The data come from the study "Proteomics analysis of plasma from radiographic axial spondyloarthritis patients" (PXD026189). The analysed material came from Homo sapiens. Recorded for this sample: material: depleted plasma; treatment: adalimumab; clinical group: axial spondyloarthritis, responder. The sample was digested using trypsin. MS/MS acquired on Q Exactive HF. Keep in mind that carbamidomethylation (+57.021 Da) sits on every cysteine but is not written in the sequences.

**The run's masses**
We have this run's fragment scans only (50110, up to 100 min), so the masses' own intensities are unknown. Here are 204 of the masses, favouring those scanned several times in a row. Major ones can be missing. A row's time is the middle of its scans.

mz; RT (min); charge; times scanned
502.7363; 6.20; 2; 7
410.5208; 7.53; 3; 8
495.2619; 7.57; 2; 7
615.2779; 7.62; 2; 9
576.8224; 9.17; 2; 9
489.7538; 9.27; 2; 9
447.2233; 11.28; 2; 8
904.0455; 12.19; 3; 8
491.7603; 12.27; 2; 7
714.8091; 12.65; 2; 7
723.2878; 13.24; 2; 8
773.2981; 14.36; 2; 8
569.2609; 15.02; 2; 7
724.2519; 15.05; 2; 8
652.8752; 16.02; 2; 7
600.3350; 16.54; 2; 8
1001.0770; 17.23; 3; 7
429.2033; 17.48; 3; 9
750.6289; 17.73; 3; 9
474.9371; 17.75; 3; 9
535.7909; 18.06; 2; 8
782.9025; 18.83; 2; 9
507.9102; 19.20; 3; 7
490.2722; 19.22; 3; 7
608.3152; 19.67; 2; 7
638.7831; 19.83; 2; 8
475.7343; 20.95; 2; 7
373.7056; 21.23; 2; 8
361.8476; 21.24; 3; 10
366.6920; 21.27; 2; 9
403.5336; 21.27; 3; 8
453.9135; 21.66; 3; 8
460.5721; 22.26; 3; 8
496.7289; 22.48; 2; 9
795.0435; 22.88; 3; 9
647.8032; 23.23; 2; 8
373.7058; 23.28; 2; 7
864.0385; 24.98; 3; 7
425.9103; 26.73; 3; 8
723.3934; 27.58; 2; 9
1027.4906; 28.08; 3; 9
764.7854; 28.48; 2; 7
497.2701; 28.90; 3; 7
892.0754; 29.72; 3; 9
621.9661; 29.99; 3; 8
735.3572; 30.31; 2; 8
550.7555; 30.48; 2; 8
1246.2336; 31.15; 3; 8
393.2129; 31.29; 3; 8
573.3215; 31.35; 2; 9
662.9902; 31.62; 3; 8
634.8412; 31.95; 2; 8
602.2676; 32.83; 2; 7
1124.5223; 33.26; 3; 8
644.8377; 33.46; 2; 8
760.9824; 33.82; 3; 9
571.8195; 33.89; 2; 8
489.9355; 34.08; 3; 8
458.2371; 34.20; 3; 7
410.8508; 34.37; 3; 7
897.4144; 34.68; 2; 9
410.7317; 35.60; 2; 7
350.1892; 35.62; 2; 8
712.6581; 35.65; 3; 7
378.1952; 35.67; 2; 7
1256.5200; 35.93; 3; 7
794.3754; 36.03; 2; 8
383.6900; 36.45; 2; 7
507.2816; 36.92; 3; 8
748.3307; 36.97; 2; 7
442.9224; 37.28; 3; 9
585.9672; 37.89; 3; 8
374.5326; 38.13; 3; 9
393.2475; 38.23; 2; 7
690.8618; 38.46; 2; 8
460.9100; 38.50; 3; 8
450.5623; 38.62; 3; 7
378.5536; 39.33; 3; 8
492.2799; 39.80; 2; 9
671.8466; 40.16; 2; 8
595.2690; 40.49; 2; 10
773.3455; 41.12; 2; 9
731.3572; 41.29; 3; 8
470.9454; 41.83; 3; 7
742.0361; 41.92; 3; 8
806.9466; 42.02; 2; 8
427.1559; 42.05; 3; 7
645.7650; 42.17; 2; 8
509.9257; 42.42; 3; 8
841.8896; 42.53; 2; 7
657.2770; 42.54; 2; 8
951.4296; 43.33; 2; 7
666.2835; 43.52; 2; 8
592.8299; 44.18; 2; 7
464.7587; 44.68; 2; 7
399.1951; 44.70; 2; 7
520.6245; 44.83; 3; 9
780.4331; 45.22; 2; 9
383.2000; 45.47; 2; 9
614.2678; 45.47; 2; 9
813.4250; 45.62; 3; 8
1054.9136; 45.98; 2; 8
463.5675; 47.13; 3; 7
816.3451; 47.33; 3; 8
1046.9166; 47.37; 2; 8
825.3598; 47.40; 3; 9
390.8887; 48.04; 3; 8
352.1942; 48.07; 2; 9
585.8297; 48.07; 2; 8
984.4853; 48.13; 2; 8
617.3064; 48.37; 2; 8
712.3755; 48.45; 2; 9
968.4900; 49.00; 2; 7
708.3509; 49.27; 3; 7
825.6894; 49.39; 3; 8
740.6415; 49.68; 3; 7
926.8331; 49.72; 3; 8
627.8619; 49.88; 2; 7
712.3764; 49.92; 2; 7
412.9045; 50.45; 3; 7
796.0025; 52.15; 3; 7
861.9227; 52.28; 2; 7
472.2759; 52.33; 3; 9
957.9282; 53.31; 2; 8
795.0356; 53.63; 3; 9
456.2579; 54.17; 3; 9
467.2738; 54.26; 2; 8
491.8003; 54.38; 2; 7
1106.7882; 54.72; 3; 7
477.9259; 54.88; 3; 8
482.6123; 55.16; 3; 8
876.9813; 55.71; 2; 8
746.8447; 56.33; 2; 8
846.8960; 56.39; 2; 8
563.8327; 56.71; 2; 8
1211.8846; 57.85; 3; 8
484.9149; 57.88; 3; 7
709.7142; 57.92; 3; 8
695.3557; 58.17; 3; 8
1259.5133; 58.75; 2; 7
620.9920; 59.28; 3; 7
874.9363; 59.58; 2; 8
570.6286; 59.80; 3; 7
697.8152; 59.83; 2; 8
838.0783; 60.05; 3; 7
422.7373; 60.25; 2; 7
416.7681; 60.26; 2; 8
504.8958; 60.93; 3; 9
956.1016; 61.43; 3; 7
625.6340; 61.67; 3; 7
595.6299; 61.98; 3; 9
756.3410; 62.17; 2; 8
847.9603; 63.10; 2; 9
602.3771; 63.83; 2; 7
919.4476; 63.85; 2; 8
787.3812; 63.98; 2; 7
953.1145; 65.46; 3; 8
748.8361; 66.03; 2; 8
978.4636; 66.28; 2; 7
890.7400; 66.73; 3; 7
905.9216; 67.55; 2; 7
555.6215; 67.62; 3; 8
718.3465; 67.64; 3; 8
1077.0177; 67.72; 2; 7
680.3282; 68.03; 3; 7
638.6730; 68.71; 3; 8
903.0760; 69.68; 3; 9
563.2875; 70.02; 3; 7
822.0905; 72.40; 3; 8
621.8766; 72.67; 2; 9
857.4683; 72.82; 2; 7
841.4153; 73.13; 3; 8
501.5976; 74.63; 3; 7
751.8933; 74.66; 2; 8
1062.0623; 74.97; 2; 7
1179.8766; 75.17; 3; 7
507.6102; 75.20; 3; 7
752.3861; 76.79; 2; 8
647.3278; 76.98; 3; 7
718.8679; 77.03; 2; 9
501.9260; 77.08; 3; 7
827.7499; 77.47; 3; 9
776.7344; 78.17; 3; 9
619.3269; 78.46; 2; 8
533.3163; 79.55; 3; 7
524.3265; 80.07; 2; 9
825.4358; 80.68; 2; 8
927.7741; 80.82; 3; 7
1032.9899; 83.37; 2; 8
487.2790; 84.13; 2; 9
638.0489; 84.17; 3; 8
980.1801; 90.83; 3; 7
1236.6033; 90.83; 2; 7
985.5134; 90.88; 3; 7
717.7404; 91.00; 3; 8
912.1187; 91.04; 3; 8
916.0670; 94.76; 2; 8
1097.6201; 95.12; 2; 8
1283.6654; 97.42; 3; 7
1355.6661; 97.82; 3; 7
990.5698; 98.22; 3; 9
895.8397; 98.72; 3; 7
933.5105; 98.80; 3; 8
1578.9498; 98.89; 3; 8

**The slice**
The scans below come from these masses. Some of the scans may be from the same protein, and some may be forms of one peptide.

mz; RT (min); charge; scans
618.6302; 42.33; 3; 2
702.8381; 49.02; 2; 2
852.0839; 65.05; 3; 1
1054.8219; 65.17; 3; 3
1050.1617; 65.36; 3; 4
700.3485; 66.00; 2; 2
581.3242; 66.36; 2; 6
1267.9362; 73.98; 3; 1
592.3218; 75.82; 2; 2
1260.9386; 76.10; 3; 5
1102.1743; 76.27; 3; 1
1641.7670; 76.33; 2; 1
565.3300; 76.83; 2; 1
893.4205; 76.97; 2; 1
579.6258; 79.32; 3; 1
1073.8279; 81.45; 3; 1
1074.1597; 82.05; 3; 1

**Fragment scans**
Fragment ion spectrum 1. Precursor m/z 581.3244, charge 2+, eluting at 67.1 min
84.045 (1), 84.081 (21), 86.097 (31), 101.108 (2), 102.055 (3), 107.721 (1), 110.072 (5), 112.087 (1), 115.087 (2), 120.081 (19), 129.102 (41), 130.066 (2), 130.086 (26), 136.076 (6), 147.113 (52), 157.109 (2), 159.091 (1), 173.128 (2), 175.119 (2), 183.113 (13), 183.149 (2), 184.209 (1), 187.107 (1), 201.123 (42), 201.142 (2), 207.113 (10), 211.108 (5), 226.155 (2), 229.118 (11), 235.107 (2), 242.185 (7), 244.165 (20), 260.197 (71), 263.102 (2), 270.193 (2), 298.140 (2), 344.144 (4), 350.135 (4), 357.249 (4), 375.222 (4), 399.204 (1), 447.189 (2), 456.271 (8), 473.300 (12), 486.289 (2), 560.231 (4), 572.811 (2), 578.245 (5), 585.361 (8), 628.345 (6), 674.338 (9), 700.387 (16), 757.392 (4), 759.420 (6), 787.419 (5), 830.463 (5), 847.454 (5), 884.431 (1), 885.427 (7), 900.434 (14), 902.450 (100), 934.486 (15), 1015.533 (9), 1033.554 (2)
Peak identities:
m/z 147.113: y(1) +K
m/z 260.197: y(2) +L
m/z 375.222: y(3) +D
m/z 270.193: b(2) +RL
m/z 456.271: b(3) +W
m/z 674.338: b(4) +W[Dioxidation]
m/z 787.419: b(5) +L
m/z 902.450: b(6) +D
m/z 1015.533: b(7) +L
m/z 129.102: y(1)-H2O
m/z 130.086: y(1)-NH3
m/z 242.185: y(2)-H2O
m/z 884.431: b(6)-H2O
m/z 885.427: b(6)-NH3
m/z 572.811: prec-NH3++
m/z 201.123: internal-LD-CO
m/z 229.118: internal-LD
m/z 447.189: internal-W[Dioxidation]LD
m/z 84.081: immonium K-NH3
m/z 86.097: immonium L/I
m/z 101.108: immonium K
m/z 112.087: immonium R-NH3
m/z 159.091: immonium W
Interpretation: RLWW[Dioxidation]LDLK (90%)
Source protein: Hemopexin (HPX, P02790)

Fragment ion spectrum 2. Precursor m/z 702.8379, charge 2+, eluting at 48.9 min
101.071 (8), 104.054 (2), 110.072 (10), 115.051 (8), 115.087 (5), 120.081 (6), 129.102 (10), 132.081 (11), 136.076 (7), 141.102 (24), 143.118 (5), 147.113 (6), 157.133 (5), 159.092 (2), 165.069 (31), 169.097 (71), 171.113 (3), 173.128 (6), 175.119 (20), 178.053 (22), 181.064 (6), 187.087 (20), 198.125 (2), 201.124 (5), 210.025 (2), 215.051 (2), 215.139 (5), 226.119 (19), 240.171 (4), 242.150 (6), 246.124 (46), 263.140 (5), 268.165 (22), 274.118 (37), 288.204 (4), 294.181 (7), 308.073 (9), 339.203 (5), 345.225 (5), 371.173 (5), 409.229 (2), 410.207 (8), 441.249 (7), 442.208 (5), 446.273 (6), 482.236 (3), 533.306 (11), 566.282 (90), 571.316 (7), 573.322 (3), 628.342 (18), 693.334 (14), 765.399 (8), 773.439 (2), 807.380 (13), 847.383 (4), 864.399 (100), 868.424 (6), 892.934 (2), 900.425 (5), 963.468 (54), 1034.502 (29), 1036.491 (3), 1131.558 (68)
Peak identities:
m/z 175.119: y(1) +R
m/z 288.204: y(2) +L
m/z 446.273: y(4) +SA
m/z 533.306: y(5) +S
m/z 693.334: y(6) +C
m/z 807.380: y(7) +N
m/z 864.399: y(8) +G
m/z 963.468: y(9) +V
m/z 482.236: y(9)++
m/z 1034.502: y(10) +A
m/z 1131.558: y(11) +P
m/z 566.282: y(11)++
m/z 274.118: b(2) +SW
m/z 371.173: b(3) +P
m/z 442.208: b(4) +A
m/z 847.383: y(8)-NH3
m/z 246.124: a(2)
m/z 141.102: internal-PA-CO
m/z 143.118: internal-AV-CO
m/z 169.097: internal-PA
m/z 171.113: internal-AV
m/z 268.165: internal-PAV
m/z 159.092: immonium W
Interpretation: SWPAVGNCSSALR (99%)
Source protein: Hemopexin (HPX, P02790)

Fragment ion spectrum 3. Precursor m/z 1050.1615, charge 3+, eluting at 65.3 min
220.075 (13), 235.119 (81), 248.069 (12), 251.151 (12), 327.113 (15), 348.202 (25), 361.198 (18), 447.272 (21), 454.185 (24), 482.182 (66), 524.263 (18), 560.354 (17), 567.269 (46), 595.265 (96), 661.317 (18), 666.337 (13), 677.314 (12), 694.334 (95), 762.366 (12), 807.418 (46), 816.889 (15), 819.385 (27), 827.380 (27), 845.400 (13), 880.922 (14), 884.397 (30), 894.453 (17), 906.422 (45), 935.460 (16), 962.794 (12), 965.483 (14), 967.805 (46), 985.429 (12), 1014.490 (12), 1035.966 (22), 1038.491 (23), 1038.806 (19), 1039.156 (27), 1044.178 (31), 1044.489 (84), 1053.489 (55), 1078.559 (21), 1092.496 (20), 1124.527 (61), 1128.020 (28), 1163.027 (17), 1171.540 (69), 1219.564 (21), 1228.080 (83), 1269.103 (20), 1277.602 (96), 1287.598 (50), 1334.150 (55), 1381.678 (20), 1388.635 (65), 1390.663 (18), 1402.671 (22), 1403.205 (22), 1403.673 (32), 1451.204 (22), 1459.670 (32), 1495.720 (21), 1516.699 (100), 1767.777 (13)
Peak identities:
m/z 361.198: y(2) +WR
m/z 524.263: y(3) +Y
m/z 661.317: y(4) +H
m/z 762.366: y(5) +T
m/z 819.385: y(6) +G
m/z 906.422: y(7) +S
m/z 1053.489: y(8) +F
m/z 1124.527: y(9) +A
m/z 1287.598: y(10) +Y
m/z 1388.635: y(11) +T
m/z 1459.670: y(12) +A
m/z 1516.699: y(13) +G
m/z 827.380: y(14)++ +H
m/z 1767.777: y(15) +N
m/z 884.397: y(15)++
m/z 985.429: y(17)++ +SD
m/z 1035.966: y(18)++ +T
m/z 1092.496: y(19)++ +L
m/z 1128.020: y(20)++ +A
m/z 1171.540: y(21)++ +S
m/z 1228.080: y(22)++ +L
m/z 1277.602: y(23)++ +V
m/z 1334.150: y(24)++ +L
m/z 1402.671: y(25)++ +H
m/z 935.460: y(25)+++
m/z 1451.204: y(26)++ +P
m/z 967.805: y(26)+++
m/z 248.069: b(2) +CS
m/z 482.182: b(4) +PH
m/z 595.265: b(5) +L
m/z 694.334: b(6) +V
m/z 807.418: b(7) +L
m/z 894.453: b(8) +S
m/z 965.483: b(9) +A
m/z 1078.559: b(10) +L
m/z 1381.678: b(13) +TSD
m/z 1495.720: b(14) +N
m/z 816.889: b(15)++ +H
m/z 845.400: b(16)++ +G
m/z 880.922: b(17)++ +A
m/z 1163.027: y(21)-NH3++
m/z 1219.564: y(22)-NH3++
m/z 1269.103: y(23)-NH3++
m/z 327.113: b(3)-H2O
m/z 220.075: a(2)
m/z 454.185: a(4)
m/z 567.269: a(5)
m/z 666.337: a(6)
m/z 1044.489: prec-NH3+++
m/z 235.119: internal-PH
m/z 251.151: internal-HL
m/z 348.202: internal-PHL
m/z 447.272: internal-PHLV
m/z 560.354: internal-PHLVL
Interpretation: CSPHLVLSALTSDNHGATYAFSGTHYWR (99%)
Source protein: Hemopexin (HPX, P02790)

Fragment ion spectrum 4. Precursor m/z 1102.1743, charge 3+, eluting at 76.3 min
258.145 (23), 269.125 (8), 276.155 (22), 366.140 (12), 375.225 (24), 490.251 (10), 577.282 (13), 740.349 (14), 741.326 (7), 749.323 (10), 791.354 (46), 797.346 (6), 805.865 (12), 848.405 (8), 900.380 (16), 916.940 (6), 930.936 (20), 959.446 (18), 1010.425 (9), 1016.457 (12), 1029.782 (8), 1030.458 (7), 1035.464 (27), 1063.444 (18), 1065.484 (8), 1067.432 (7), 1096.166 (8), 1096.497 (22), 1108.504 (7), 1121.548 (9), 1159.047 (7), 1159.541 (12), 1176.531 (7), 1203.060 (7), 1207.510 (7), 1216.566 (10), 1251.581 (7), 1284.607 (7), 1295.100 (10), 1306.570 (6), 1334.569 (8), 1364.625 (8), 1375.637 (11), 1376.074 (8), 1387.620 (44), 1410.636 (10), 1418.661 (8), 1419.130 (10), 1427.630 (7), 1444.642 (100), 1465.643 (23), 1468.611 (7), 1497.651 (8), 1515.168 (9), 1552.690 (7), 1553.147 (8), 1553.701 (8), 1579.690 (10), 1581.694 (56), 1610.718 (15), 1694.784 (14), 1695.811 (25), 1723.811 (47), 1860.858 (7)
Peak identities: none
Interpretation: unidentified

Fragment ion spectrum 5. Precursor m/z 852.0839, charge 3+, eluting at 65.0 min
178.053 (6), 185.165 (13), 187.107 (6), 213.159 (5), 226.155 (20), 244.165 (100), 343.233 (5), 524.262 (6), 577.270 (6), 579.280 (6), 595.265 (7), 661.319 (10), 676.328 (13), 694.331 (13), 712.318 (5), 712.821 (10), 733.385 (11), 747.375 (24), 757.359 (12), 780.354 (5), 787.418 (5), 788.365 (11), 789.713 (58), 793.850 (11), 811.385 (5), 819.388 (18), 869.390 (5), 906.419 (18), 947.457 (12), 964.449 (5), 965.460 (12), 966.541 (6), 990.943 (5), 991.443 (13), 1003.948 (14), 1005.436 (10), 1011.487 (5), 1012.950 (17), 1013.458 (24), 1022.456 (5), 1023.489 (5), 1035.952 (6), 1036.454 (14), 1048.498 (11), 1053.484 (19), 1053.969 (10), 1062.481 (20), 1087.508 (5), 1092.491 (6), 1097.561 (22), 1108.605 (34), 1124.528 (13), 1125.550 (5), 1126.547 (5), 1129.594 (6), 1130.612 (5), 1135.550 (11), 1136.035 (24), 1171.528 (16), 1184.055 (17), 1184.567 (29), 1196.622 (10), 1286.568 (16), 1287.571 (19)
Compared with scan 3, this peptide measures about 594.23 Da lighter. Shared peaks include that scan's y(6), y(7), y(8), y(9), y(10), y(18)++, y(19)++ and y(21)++.
Peak identities:
m/z 524.262: y(3) +YWR
m/z 661.319: y(4) +H
m/z 819.388: y(6) +GT
m/z 906.419: y(7) +S
m/z 1053.484: y(8) +F
m/z 1124.528: y(9) +A
m/z 1287.571: y(10) +Y
m/z 1035.952: y(18)++
m/z 1092.491: y(19)++ +L
m/z 1171.528: y(21)++ +SA
m/z 213.159: b(2) +VL
m/z 787.418: b(8)
m/z 947.457: b(19)++
m/z 1036.454: y(8)-NH3
m/z 185.165: a(2)
Interpretation: VLSALTSDNHGATYAFSGTHYWR (90%)
Source protein: Hemopexin (HPX, P02790)

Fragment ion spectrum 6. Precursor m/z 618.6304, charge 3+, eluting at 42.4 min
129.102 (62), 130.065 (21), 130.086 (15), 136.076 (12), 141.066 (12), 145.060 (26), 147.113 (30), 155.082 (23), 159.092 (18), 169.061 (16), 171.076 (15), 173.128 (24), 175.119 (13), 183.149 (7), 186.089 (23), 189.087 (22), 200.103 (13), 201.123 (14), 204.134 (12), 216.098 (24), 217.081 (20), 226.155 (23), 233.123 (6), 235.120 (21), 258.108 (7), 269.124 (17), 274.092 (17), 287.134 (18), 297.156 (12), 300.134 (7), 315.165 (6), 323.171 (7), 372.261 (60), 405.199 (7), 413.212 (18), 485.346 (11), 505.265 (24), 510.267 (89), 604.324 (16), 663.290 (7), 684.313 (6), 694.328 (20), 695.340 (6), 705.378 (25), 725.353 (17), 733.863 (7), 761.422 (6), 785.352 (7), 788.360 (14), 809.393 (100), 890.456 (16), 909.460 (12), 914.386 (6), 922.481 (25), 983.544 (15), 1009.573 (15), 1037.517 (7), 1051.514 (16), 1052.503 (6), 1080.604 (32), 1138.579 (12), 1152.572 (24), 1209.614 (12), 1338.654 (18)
Peak identities:
m/z 147.113: y(1) +K
m/z 413.212: y(3) +HE
m/z 510.267: y(4) +P
m/z 809.393: y(6) +PW[Oxidation]
m/z 405.199: y(6)++
m/z 922.481: y(7) +L
m/z 1051.514: y(8) +E
m/z 1152.572: y(9) +T
m/z 1338.654: y(10) +W
m/z 145.060: b(2) +SG
m/z 216.098: b(3) +A
m/z 129.102: y(1)-H2O
m/z 130.086: y(1)-NH3
m/z 694.328: y(5)-H2O
m/z 684.313: b(7)-H2O
m/z 785.352: b(8)-H2O
m/z 914.386: b(9)-H2O
m/z 663.290: internal-PW[Oxidation]PHE
m/z 159.092: immonium W
Interpretation: SGAQATWTELPW[Oxidation]PHEK (70%); SGAQATWTELP[Oxidation]WPHEK (5%)
These differ only in where the modification sits.
Source protein: Hemopexin (HPX, P02790), if the peptide is right

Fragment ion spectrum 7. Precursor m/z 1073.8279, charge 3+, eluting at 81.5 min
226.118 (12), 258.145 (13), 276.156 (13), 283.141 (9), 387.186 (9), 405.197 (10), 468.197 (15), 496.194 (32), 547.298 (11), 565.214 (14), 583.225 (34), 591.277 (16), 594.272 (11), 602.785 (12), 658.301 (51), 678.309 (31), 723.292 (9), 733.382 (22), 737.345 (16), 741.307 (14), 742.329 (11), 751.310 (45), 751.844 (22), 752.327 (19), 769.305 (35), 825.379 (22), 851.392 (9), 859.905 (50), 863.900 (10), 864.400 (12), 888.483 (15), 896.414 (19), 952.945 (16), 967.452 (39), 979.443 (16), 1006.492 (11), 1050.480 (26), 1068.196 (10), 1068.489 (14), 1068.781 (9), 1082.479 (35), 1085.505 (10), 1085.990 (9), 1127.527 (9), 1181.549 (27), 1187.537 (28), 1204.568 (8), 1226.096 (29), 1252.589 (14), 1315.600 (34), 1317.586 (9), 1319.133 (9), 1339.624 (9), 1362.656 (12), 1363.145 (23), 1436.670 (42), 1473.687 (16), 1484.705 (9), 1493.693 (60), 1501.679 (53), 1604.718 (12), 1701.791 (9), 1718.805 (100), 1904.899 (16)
Peak identities:
m/z 276.156: y(2) +EK
m/z 405.197: y(3) +E
m/z 591.277: y(4) +W
m/z 678.309: y(5) +S
m/z 825.379: y(6) +F
m/z 896.414: y(7) +A
m/z 967.452: y(8) +A
m/z 1082.479: y(9) +D
m/z 1181.549: y(10) +V
m/z 1252.589: y(11) +A
m/z 1339.624: y(12) +S
m/z 1436.670: y(13) +P
m/z 1493.693: y(14) +G
m/z 1718.805: y(16) +PQ
m/z 859.905: y(16)++
m/z 1904.899: y(17) +W
m/z 952.945: y(17)++
m/z 1085.505: y(19)++ +HQ
m/z 1226.096: y(22)++ +PIA
m/z 1319.133: y(23)++ +W
m/z 1362.656: y(24)++ +S
m/z 496.194: b(4)
m/z 583.225: b(5) +S
m/z 769.305: b(6) +W
m/z 979.443: b(8) +PI
m/z 1050.480: b(9) +A
m/z 1187.537: b(10) +H
m/z 594.272: b(10)++
m/z 1315.600: b(11) +Q
m/z 658.301: b(11)++
m/z 1501.679: b(12) +W
m/z 863.900: b(14)++ +PQ
m/z 258.145: y(2)-H2O
m/z 387.186: y(3)-H2O
m/z 1604.718: y(15)-NH3
m/z 1701.791: y(16)-NH3
m/z 851.392: y(16)-NH3++
m/z 565.214: b(5)-H2O
m/z 468.197: a(4)
m/z 741.307: a(6)
m/z 1473.687: a(12)
m/z 226.118: internal-PQ
m/z 283.141: internal-PQG
m/z 547.298: internal-PIAHQ
m/z 733.382: internal-PIAHQW
m/z 864.400: b(14)++ 13C
Interpretation: DGWHSWPIAHQWPQGPSAVDAAFSWEEK (99%)
Source protein: Hemopexin (HPX, P02790)

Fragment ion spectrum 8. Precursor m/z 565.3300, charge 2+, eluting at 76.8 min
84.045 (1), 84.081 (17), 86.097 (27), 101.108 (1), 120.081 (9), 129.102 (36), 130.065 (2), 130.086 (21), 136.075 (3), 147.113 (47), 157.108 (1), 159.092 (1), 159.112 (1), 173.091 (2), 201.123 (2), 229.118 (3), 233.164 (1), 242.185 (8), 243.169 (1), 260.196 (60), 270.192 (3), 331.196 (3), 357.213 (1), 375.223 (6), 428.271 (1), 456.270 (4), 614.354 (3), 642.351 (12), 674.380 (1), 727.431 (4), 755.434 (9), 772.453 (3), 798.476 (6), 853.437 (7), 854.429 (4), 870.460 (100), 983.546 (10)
Relative to scan 1, this peptide measures about 31.99 Da lighter. The peaks in common include scan 1's b(2), b(3), y(1), y(2) and y(3). Moved by the same mass: that scan's b(4) to 642.351, b(5) to 755.434, b(6) to 870.460, b(7) to 983.546.
Peak identities:
m/z 147.113: y(1) +K
m/z 260.196: y(2) +L
m/z 375.223: y(3) +D
m/z 674.380: y(5) +WL
m/z 270.192: b(2) +RL
m/z 456.270: b(3) +W
m/z 642.351: b(4) +W
m/z 755.434: b(5) +L
m/z 870.460: b(6) +D
m/z 983.546: b(7) +L
m/z 129.102: y(1)-H2O
m/z 130.086: y(1)-NH3
m/z 242.185: y(2)-H2O
m/z 243.169: y(2)-NH3
m/z 357.213: y(3)-H2O
m/z 853.437: b(6)-NH3
m/z 428.271: a(3)
m/z 614.354: a(4)
m/z 201.123: internal-LD-CO
m/z 229.118: internal-LD
m/z 84.081: immonium K-NH3
m/z 86.097: immonium L/I
m/z 101.108: immonium K
m/z 159.092: immonium W
Interpretation: RLWWLDLK (99%)
Source protein: Hemopexin (HPX, P02790)

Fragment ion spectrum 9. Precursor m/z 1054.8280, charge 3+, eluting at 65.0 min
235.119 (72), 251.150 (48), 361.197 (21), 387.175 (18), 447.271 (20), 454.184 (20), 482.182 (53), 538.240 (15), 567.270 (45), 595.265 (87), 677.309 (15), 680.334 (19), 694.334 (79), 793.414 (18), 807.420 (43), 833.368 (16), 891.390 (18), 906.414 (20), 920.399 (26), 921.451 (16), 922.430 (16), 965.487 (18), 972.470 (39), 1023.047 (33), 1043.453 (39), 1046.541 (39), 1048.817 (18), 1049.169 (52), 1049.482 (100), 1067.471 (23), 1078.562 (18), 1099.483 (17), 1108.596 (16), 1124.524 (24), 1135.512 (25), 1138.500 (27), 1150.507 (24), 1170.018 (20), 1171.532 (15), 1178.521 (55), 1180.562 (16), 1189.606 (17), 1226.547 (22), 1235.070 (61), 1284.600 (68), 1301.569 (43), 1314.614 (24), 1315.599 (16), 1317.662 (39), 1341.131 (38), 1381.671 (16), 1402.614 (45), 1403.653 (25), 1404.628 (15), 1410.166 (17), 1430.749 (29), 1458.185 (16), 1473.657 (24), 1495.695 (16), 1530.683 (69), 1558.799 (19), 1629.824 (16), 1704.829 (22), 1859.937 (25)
Peak identities: none
Interpretation: no peptide assigned

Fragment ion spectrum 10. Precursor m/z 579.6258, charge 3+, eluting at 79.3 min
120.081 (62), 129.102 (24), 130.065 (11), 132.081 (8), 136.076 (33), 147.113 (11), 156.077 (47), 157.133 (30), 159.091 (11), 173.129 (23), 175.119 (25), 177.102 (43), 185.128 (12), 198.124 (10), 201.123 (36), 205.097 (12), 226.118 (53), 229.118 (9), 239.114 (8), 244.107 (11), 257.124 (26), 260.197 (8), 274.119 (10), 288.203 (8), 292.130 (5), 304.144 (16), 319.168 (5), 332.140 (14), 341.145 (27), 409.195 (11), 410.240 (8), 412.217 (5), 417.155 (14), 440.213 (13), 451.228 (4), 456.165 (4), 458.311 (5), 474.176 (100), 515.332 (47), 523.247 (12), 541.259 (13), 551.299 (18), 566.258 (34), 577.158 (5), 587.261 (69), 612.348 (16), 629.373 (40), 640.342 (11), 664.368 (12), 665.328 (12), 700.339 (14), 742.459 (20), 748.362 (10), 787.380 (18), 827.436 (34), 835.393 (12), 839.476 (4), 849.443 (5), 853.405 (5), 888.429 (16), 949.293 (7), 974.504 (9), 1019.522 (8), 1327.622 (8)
Peak identities:
m/z 156.077: y(1) +H
m/z 257.124: y(2) +T
m/z 417.155: y(3) +C
m/z 474.176: y(4) +G
m/z 587.261: y(5) +L
m/z 700.339: y(6) +L
m/z 787.380: y(7) +S
m/z 888.429: y(8) +T
m/z 1327.622: y(12)
m/z 185.128: b(2) +AL
m/z 410.240: b(4) +PQ
m/z 849.443: b(8)
m/z 239.114: y(2)-H2O
m/z 456.165: y(4)-H2O
m/z 1019.522: b(10)-H2O
m/z 157.133: a(2)
m/z 341.145: internal-PQ[Deamidated]N
m/z 440.213: internal-PQ[Deamidated]NV
m/z 541.259: internal-PQ[Deamidated]NVT
m/z 566.258: internal-PQPQ[Deamidated]N
m/z 665.328: internal-PQPQ[Deamidated]NV
Interpretation: ALPQPQ[Deamidated]NVTSLLGCTH (55%); ALPQPQN[Deamidated]VTSLLGCTH (40%)
These differ only in where the modification sits.
Source protein: Hemopexin (HPX, P02790)

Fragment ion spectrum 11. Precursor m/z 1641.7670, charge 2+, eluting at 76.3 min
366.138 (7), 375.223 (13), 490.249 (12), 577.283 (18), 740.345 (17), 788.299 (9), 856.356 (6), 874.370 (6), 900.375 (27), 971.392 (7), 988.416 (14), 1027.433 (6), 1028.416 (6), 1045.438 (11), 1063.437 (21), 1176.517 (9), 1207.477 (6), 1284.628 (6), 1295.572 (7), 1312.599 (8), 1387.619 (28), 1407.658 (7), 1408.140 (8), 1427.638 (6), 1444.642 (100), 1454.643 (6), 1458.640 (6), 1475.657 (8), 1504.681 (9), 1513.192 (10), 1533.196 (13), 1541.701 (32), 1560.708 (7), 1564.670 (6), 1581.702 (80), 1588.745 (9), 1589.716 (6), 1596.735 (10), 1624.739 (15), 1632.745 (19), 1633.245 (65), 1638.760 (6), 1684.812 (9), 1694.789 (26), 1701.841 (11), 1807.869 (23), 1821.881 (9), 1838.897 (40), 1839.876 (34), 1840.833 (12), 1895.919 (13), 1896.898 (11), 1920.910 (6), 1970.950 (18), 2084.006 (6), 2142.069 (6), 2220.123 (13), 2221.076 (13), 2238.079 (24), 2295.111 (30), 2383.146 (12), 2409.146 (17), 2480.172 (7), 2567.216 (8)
Peak identities:
m/z 375.223: y(3) +VEK
m/z 490.249: y(4) +D
m/z 577.283: y(5) +S
m/z 740.345: y(6) +Y
m/z 900.375: y(7) +C
m/z 1063.437: y(8) +Y
m/z 1176.517: y(9) +L
m/z 1387.619: y(11) +PN
m/z 1444.642: y(12) +G
m/z 1581.702: y(13) +H
m/z 1694.789: y(14) +I
m/z 1807.869: y(15) +L
m/z 1970.950: y(16) +Y
m/z 2084.006: y(17) +L
m/z 2238.079: y(19) +PG
m/z 2295.111: y(20) +G
m/z 2409.146: y(21) +N
m/z 2480.172: y(22) +A
m/z 2567.216: y(23) +S
m/z 1407.658: y(25)++ +SC
m/z 1513.192: y(27)++ +PN
m/z 1541.701: y(28)++ +G
m/z 874.370: b(9)
m/z 988.416: b(10) +N
m/z 1045.438: b(11) +G
m/z 1312.599: b(14) +PGL
m/z 1475.657: b(15) +Y
m/z 1588.745: b(16) +L
m/z 1701.841: b(17) +I
m/z 1838.897: b(18) +H
m/z 1895.919: b(19) +G
m/z 2383.146: b(23)
m/z 1454.643: b(27)++
m/z 1564.670: y(13)-NH3
m/z 2221.076: y(19)-NH3
m/z 1504.681: y(27)-NH3++
m/z 1533.196: y(28)-NH3++
m/z 1589.716: y(29)-NH3++
m/z 856.356: b(9)-H2O
m/z 971.392: b(10)-NH3
m/z 1027.433: b(11)-H2O
m/z 1028.416: b(11)-NH3
m/z 1295.572: b(14)-NH3
m/z 1458.640: b(15)-NH3
m/z 1684.812: b(17)-NH3
m/z 1821.881: b(18)-NH3
m/z 1632.745: prec-H2O++
m/z 1633.245: prec-NH3++
Interpretation: SLGPNSCSANGPGLYLIHGPNLYCYSDVEK (99%)
Source protein: Hemopexin (HPX, P02790)

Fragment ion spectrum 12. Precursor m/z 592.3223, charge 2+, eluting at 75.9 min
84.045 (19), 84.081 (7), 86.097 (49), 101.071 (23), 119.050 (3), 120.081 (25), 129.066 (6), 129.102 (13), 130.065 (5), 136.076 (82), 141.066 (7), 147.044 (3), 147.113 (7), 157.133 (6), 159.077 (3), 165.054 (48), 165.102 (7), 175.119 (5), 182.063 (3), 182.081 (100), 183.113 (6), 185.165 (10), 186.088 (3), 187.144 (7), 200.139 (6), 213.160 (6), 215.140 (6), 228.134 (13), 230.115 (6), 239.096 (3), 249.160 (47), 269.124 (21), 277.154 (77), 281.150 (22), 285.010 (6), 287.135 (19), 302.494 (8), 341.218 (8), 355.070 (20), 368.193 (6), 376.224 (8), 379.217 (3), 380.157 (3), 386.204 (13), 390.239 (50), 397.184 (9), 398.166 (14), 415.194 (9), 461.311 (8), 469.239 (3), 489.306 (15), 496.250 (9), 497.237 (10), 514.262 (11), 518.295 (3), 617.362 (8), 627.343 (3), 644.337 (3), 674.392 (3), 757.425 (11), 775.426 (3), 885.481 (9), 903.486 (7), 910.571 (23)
Peak identities:
m/z 182.081: y(1) +Y
m/z 281.150: y(2) +V
m/z 277.154: b(2) +LY
m/z 390.239: b(3) +L
m/z 489.306: b(4) +V
m/z 617.362: b(5) +Q
m/z 674.392: b(6) +G
m/z 775.426: b(7) +T
m/z 903.486: b(8) +Q
m/z 757.425: b(7)-H2O
m/z 885.481: b(8)-H2O
m/z 249.160: a(2)
m/z 461.311: a(4)
m/z 141.066: internal-GT-H2O
m/z 159.077: internal-GT
m/z 185.165: internal-LV-CO
m/z 186.088: internal-QG
m/z 200.139: internal-VQ-CO
m/z 213.160: internal-LV
m/z 228.134: internal-VQ
m/z 230.115: internal-TQ
m/z 269.124: internal-QGT-H2O
m/z 287.135: internal-QGT
m/z 341.218: internal-LVQ
m/z 376.224: internal-YLV
m/z 386.204: internal-VQGT
m/z 415.194: internal-QGTQ
m/z 84.045: immonium Q-NH3
m/z 86.097: immonium L/I
m/z 101.071: immonium Q
m/z 136.076: immonium Y
Interpretation: LYLVQGTQVY (99%)
Source protein: Hemopexin (HPX, P02790)

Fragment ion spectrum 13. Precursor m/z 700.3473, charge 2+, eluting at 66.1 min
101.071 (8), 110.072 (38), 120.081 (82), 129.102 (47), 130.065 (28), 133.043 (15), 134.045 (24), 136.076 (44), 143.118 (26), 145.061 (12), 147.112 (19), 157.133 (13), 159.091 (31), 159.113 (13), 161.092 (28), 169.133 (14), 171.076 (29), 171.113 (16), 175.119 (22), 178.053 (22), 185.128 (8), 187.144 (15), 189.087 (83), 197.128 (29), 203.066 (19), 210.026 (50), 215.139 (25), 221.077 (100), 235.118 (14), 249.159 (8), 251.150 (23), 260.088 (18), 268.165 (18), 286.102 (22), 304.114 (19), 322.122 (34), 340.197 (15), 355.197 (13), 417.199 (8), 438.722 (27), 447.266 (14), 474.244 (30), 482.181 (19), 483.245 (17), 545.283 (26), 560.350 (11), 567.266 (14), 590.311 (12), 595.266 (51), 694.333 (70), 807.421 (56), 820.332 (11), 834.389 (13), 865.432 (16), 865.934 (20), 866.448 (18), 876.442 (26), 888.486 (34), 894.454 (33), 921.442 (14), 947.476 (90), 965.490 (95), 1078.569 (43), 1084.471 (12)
Compared with scan 3, the neutral mass is about 1748.78 Da lighter. Shared peaks include that scan's b(4), b(5), b(6), b(7), b(8), b(9) and b(10).
Peak identities:
m/z 134.045: y(1) +D
m/z 221.077: y(2) +S
m/z 322.122: y(3) +T
m/z 482.181: b(4)
m/z 595.266: b(5) +L
m/z 694.333: b(6) +V
m/z 807.421: b(7) +L
m/z 894.454: b(8) +S
m/z 965.490: b(9) +A
m/z 483.245: b(9)++
m/z 1078.569: b(10) +L
m/z 590.311: b(11)++ +T
m/z 203.066: y(2)-H2O
m/z 304.114: y(3)-H2O
m/z 417.199: y(4)-H2O
m/z 876.442: b(8)-H2O
m/z 438.722: b(8)-H2O++
m/z 947.476: b(9)-H2O
m/z 474.244: b(9)-H2O++
m/z 133.043: a(1)
m/z 567.266: a(5)
m/z 157.133: internal-AL-CO
m/z 161.092: internal-TS-CO
m/z 171.076: internal-TS-H2O
m/z 185.128: internal-AL
m/z 187.144: internal-LT-CO
m/z 189.087: internal-TS
m/z 197.128: internal-LT-H2O
m/z 215.139: internal-LT
m/z 235.118: internal-PH
m/z 251.150: internal-HL
m/z 110.072: immonium H
Interpretation: CSPHLVLSALTSD (99%)
Source protein: Hemopexin (HPX, P02790)

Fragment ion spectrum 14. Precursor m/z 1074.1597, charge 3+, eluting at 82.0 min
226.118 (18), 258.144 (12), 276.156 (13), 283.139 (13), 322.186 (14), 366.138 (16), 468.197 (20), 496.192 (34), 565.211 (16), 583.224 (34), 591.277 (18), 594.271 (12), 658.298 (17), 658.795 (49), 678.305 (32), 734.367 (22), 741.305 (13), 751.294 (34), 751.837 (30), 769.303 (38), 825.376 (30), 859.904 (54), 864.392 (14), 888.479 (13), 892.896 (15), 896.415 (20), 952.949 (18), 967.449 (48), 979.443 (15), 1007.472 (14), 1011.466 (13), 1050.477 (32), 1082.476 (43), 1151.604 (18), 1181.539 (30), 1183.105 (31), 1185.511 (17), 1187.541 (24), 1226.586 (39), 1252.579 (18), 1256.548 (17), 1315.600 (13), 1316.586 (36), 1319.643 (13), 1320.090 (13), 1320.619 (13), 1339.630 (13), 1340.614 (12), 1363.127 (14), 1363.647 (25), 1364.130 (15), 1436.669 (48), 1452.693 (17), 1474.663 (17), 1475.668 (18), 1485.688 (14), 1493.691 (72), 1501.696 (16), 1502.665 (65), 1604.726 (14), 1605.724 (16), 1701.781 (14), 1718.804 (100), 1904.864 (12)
Against scan 7, this peptide measures about 1.00 Da heavier. Recurring here: scan 7's y(11), y(12), y(13), y(14), y(16), y(16)++, y(17) and y(17)++. Shifted by that mass, divided by the ion's charge: scan 7's b(11) to 1316.586, b(11)++ to 658.795, b(12) to 1502.665, b(14)++ to 864.392, y(22)++ to 1226.586.
Peak identities:
m/z 276.156: y(2) +EK
m/z 591.277: y(4) +WE
m/z 678.305: y(5) +S
m/z 825.376: y(6) +F
m/z 896.415: y(7) +A
m/z 967.449: y(8) +A
m/z 1082.476: y(9) +D
m/z 1181.539: y(10) +V
m/z 1252.579: y(11) +A
m/z 1339.630: y(12) +S
m/z 1436.669: y(13) +P
m/z 1493.691: y(14) +G
m/z 1718.804: y(16) +PQ
m/z 859.904: y(16)++
m/z 1904.864: y(17) +W
m/z 952.949: y(17)++
m/z 1226.586: y(22)++
m/z 1319.643: y(23)++ +W
m/z 1363.127: y(24)++ +S
m/z 496.192: b(4)
m/z 583.224: b(5) +S
m/z 769.303: b(6) +W
m/z 979.443: b(8) +PI
m/z 1050.477: b(9) +A
m/z 1187.541: b(10) +H
m/z 594.271: b(10)++
m/z 1316.586: b(11) +Q[Deamidated]
m/z 658.795: b(11)++
m/z 1502.665: b(12) +W
m/z 751.837: b(12)++
m/z 864.392: b(14)++ +PQ
m/z 892.896: b(15)++ +G
m/z 1315.600: b(24)++
m/z 258.144: y(2)-H2O
m/z 1475.668: y(14)-H2O
m/z 1604.726: y(15)-NH3
m/z 1701.781: y(16)-NH3
m/z 565.211: b(5)-H2O
m/z 751.294: b(6)-H2O
m/z 1011.466: b(18)-H2O++
m/z 468.197: a(4)
m/z 741.305: a(6)
m/z 1474.663: a(12)
m/z 226.118: internal-PQ
m/z 283.139: internal-PQG
m/z 322.186: internal-IAH
m/z 734.367: internal-PIAHQ[Deamidated]W
m/z 1605.724: y(15)-NH3 13C
Interpretation: DGWHSWPIAHQ[Deamidated]WPQGPSAVDAAFSWEEK (99%)
Source protein: Hemopexin (HPX, P02790)

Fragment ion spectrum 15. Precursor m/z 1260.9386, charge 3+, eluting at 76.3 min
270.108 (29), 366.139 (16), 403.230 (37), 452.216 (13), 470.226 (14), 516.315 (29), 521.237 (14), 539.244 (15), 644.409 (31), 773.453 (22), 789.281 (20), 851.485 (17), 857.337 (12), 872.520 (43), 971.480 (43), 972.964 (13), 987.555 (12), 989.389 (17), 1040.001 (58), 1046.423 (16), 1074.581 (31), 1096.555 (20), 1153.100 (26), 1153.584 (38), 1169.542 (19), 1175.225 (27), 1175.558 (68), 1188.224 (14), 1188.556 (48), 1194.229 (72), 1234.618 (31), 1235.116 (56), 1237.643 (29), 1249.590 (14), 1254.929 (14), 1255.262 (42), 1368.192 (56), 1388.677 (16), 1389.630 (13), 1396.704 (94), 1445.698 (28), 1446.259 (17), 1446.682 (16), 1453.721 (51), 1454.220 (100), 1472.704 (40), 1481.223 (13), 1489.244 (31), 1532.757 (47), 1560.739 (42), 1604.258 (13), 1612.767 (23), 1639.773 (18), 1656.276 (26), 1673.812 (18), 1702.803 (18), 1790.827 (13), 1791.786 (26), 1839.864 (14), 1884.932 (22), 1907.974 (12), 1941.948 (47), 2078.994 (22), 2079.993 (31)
Peak identities:
m/z 403.230: y(4)
m/z 516.315: y(5) +L
m/z 644.409: y(6) +K
m/z 773.453: y(7) +E
m/z 872.520: y(8) +V
m/z 987.555: y(9) +D
m/z 1074.581: y(10) +S
m/z 1237.643: y(11) +Y
m/z 1560.739: y(13) +YC
m/z 1673.812: y(14) +L
m/z 1884.932: y(16) +PN
m/z 1941.948: y(17) +G
m/z 971.480: y(17)++
m/z 2078.994: y(18) +H
m/z 1040.001: y(18)++
m/z 1096.555: y(19)++ +I
m/z 1153.100: y(20)++ +L
m/z 1234.618: y(21)++ +Y
m/z 1368.192: y(24)++ +PGL
m/z 1396.704: y(25)++ +G
m/z 1453.721: y(26)++ +N
m/z 1489.244: y(27)++ +A
m/z 1532.757: y(28)++ +S
m/z 1612.767: y(29)++ +C
m/z 1656.276: y(30)++ +S
m/z 1175.225: y(32)+++ +PN[Deamidated]
m/z 1790.827: y(33)++ +G
m/z 1194.229: y(33)+++
m/z 470.226: b(5)
m/z 989.389: b(10)
m/z 1046.423: b(11) +G
m/z 1702.803: b(17)
m/z 1839.864: b(18) +H
m/z 1604.258: y(29)-NH3++
m/z 452.216: b(5)-H2O
m/z 539.244: b(6)-H2O
m/z 857.337: b(9)-H2O
m/z 1254.929: prec-H2O+++
m/z 1255.262: prec-NH3+++
m/z 270.108: internal-GPN[Deamidated]
m/z 1175.558: y(32)+++ 13C
m/z 1235.116: y(21)++ 13C
m/z 1454.220: y(26)++ 13C
m/z 2079.993: y(18) 13C
Interpretation: SLGPN[Deamidated]SCSANGPGLYLIHGPNLYCYSDVEKLNAAK (95%)
Source protein: Hemopexin (HPX, P02790)

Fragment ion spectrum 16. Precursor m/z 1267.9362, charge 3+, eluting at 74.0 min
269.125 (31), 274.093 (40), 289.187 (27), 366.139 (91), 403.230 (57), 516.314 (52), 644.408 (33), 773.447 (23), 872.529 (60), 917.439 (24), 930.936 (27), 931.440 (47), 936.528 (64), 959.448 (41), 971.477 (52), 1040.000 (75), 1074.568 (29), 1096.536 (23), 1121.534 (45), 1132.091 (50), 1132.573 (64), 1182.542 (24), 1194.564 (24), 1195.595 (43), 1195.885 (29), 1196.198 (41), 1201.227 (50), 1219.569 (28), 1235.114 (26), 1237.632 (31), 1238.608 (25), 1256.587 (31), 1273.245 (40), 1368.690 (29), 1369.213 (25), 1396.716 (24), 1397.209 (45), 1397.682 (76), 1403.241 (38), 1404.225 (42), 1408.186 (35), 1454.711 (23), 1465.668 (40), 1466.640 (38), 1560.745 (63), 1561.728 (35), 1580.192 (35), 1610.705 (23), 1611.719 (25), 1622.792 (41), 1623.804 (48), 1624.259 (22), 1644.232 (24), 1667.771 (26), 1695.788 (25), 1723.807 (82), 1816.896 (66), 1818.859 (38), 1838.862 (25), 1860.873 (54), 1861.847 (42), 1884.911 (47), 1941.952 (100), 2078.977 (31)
Peak identities: none
Interpretation: no reliable match

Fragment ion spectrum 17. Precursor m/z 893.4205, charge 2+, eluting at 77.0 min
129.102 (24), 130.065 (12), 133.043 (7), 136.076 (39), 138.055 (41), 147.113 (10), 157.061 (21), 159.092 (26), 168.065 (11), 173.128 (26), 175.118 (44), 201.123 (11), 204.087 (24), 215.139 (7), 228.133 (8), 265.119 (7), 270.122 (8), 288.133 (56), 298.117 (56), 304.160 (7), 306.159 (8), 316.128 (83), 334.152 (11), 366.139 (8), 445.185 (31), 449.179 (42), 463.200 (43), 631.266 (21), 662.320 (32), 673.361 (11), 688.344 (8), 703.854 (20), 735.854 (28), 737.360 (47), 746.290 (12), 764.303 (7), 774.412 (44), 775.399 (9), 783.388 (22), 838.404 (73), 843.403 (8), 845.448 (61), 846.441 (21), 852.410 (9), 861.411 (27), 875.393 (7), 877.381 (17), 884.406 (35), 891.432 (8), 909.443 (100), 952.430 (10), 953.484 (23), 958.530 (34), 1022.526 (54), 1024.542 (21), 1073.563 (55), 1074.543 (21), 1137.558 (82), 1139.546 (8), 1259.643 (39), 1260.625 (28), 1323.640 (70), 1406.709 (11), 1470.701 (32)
Peak identities:
m/z 175.118: y(1) +R
m/z 304.160: y(2) +E
m/z 737.360: y(6)
m/z 838.404: y(7) +T
m/z 909.443: y(8) +A
m/z 1022.526: y(9) +L
m/z 1137.558: y(10) +D
m/z 1323.640: y(11) +W
m/z 662.320: y(11)++
m/z 1470.701: y(12) +F
m/z 735.854: y(12)++
m/z 316.128: b(2) +EW
m/z 463.200: b(3) +F
m/z 764.303: b(5) +WD
m/z 877.381: b(6) +L
m/z 673.361: y(6)-CH4SO
m/z 774.412: y(7)-CH4SO
m/z 845.448: y(8)-CH4SO
m/z 891.432: y(8)-H2O
m/z 958.530: y(9)-CH4SO
m/z 1073.563: y(10)-CH4SO
m/z 1406.709: y(12)-CH4SO
m/z 703.854: y(12)-CH4SO++
m/z 298.117: b(2)-H2O
m/z 445.185: b(3)-H2O
m/z 631.266: b(4)-H2O
m/z 746.290: b(5)-H2O
m/z 288.133: a(2)
m/z 861.411: prec-CH4SO++
m/z 884.406: prec-H2O++
m/z 306.159: internal-WF-CO
m/z 334.152: internal-WF
m/z 449.179: internal-FWD
m/z 159.092: immonium W
Interpretation: EWFWDLATGTM[Oxidation]KER (99%)
Source protein: Hemopexin (HPX, P02790)

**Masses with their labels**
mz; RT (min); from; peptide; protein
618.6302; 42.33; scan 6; SGAQATWTELPW[Oxidation]PHEK (uncertain); HPX, if the peptide is right
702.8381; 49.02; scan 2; SWPAVGNCSSALR; HPX
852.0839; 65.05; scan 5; VLSALTSDNHGATYAFSGTHYWR; HPX
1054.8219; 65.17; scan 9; unknown; -
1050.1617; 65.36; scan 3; CSPHLVLSALTSDNHGATYAFSGTHYWR; HPX
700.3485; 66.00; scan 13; CSPHLVLSALTSD; HPX
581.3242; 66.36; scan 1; RLWW[Dioxidation]LDLK; HPX
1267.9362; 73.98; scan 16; unknown; -
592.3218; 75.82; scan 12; LYLVQGTQVY; HPX
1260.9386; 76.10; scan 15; SLGPN[Deamidated]SCSANGPGLYLIHGPNLYCYSDVEKLNAAK; HPX
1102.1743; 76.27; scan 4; unknown; -
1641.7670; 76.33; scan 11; SLGPNSCSANGPGLYLIHGPNLYCYSDVEK; HPX
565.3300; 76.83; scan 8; RLWWLDLK; HPX
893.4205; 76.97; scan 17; EWFWDLATGTM[Oxidation]KER; HPX
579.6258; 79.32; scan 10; ALPQPQ[Deamidated]NVTSLLGCTH (site uncertain); HPX
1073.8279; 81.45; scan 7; DGWHSWPIAHQWPQGPSAVDAAFSWEEK; HPX
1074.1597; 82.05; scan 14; DGWHSWPIAHQ[Deamidated]WPQGPSAVDAAFSWEEK; HPX

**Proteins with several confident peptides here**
- Scans 1, 2, 3, 5, 7, 8, 10, 11, 12, 13, 14, 15 and 17: 11 peptides of Hemopexin (HPX, P02790). These scans cover residues 167-193, 257-284, 290-327, 379-386 and 412-462 of its 462 residues. Scan 6 may belong here too.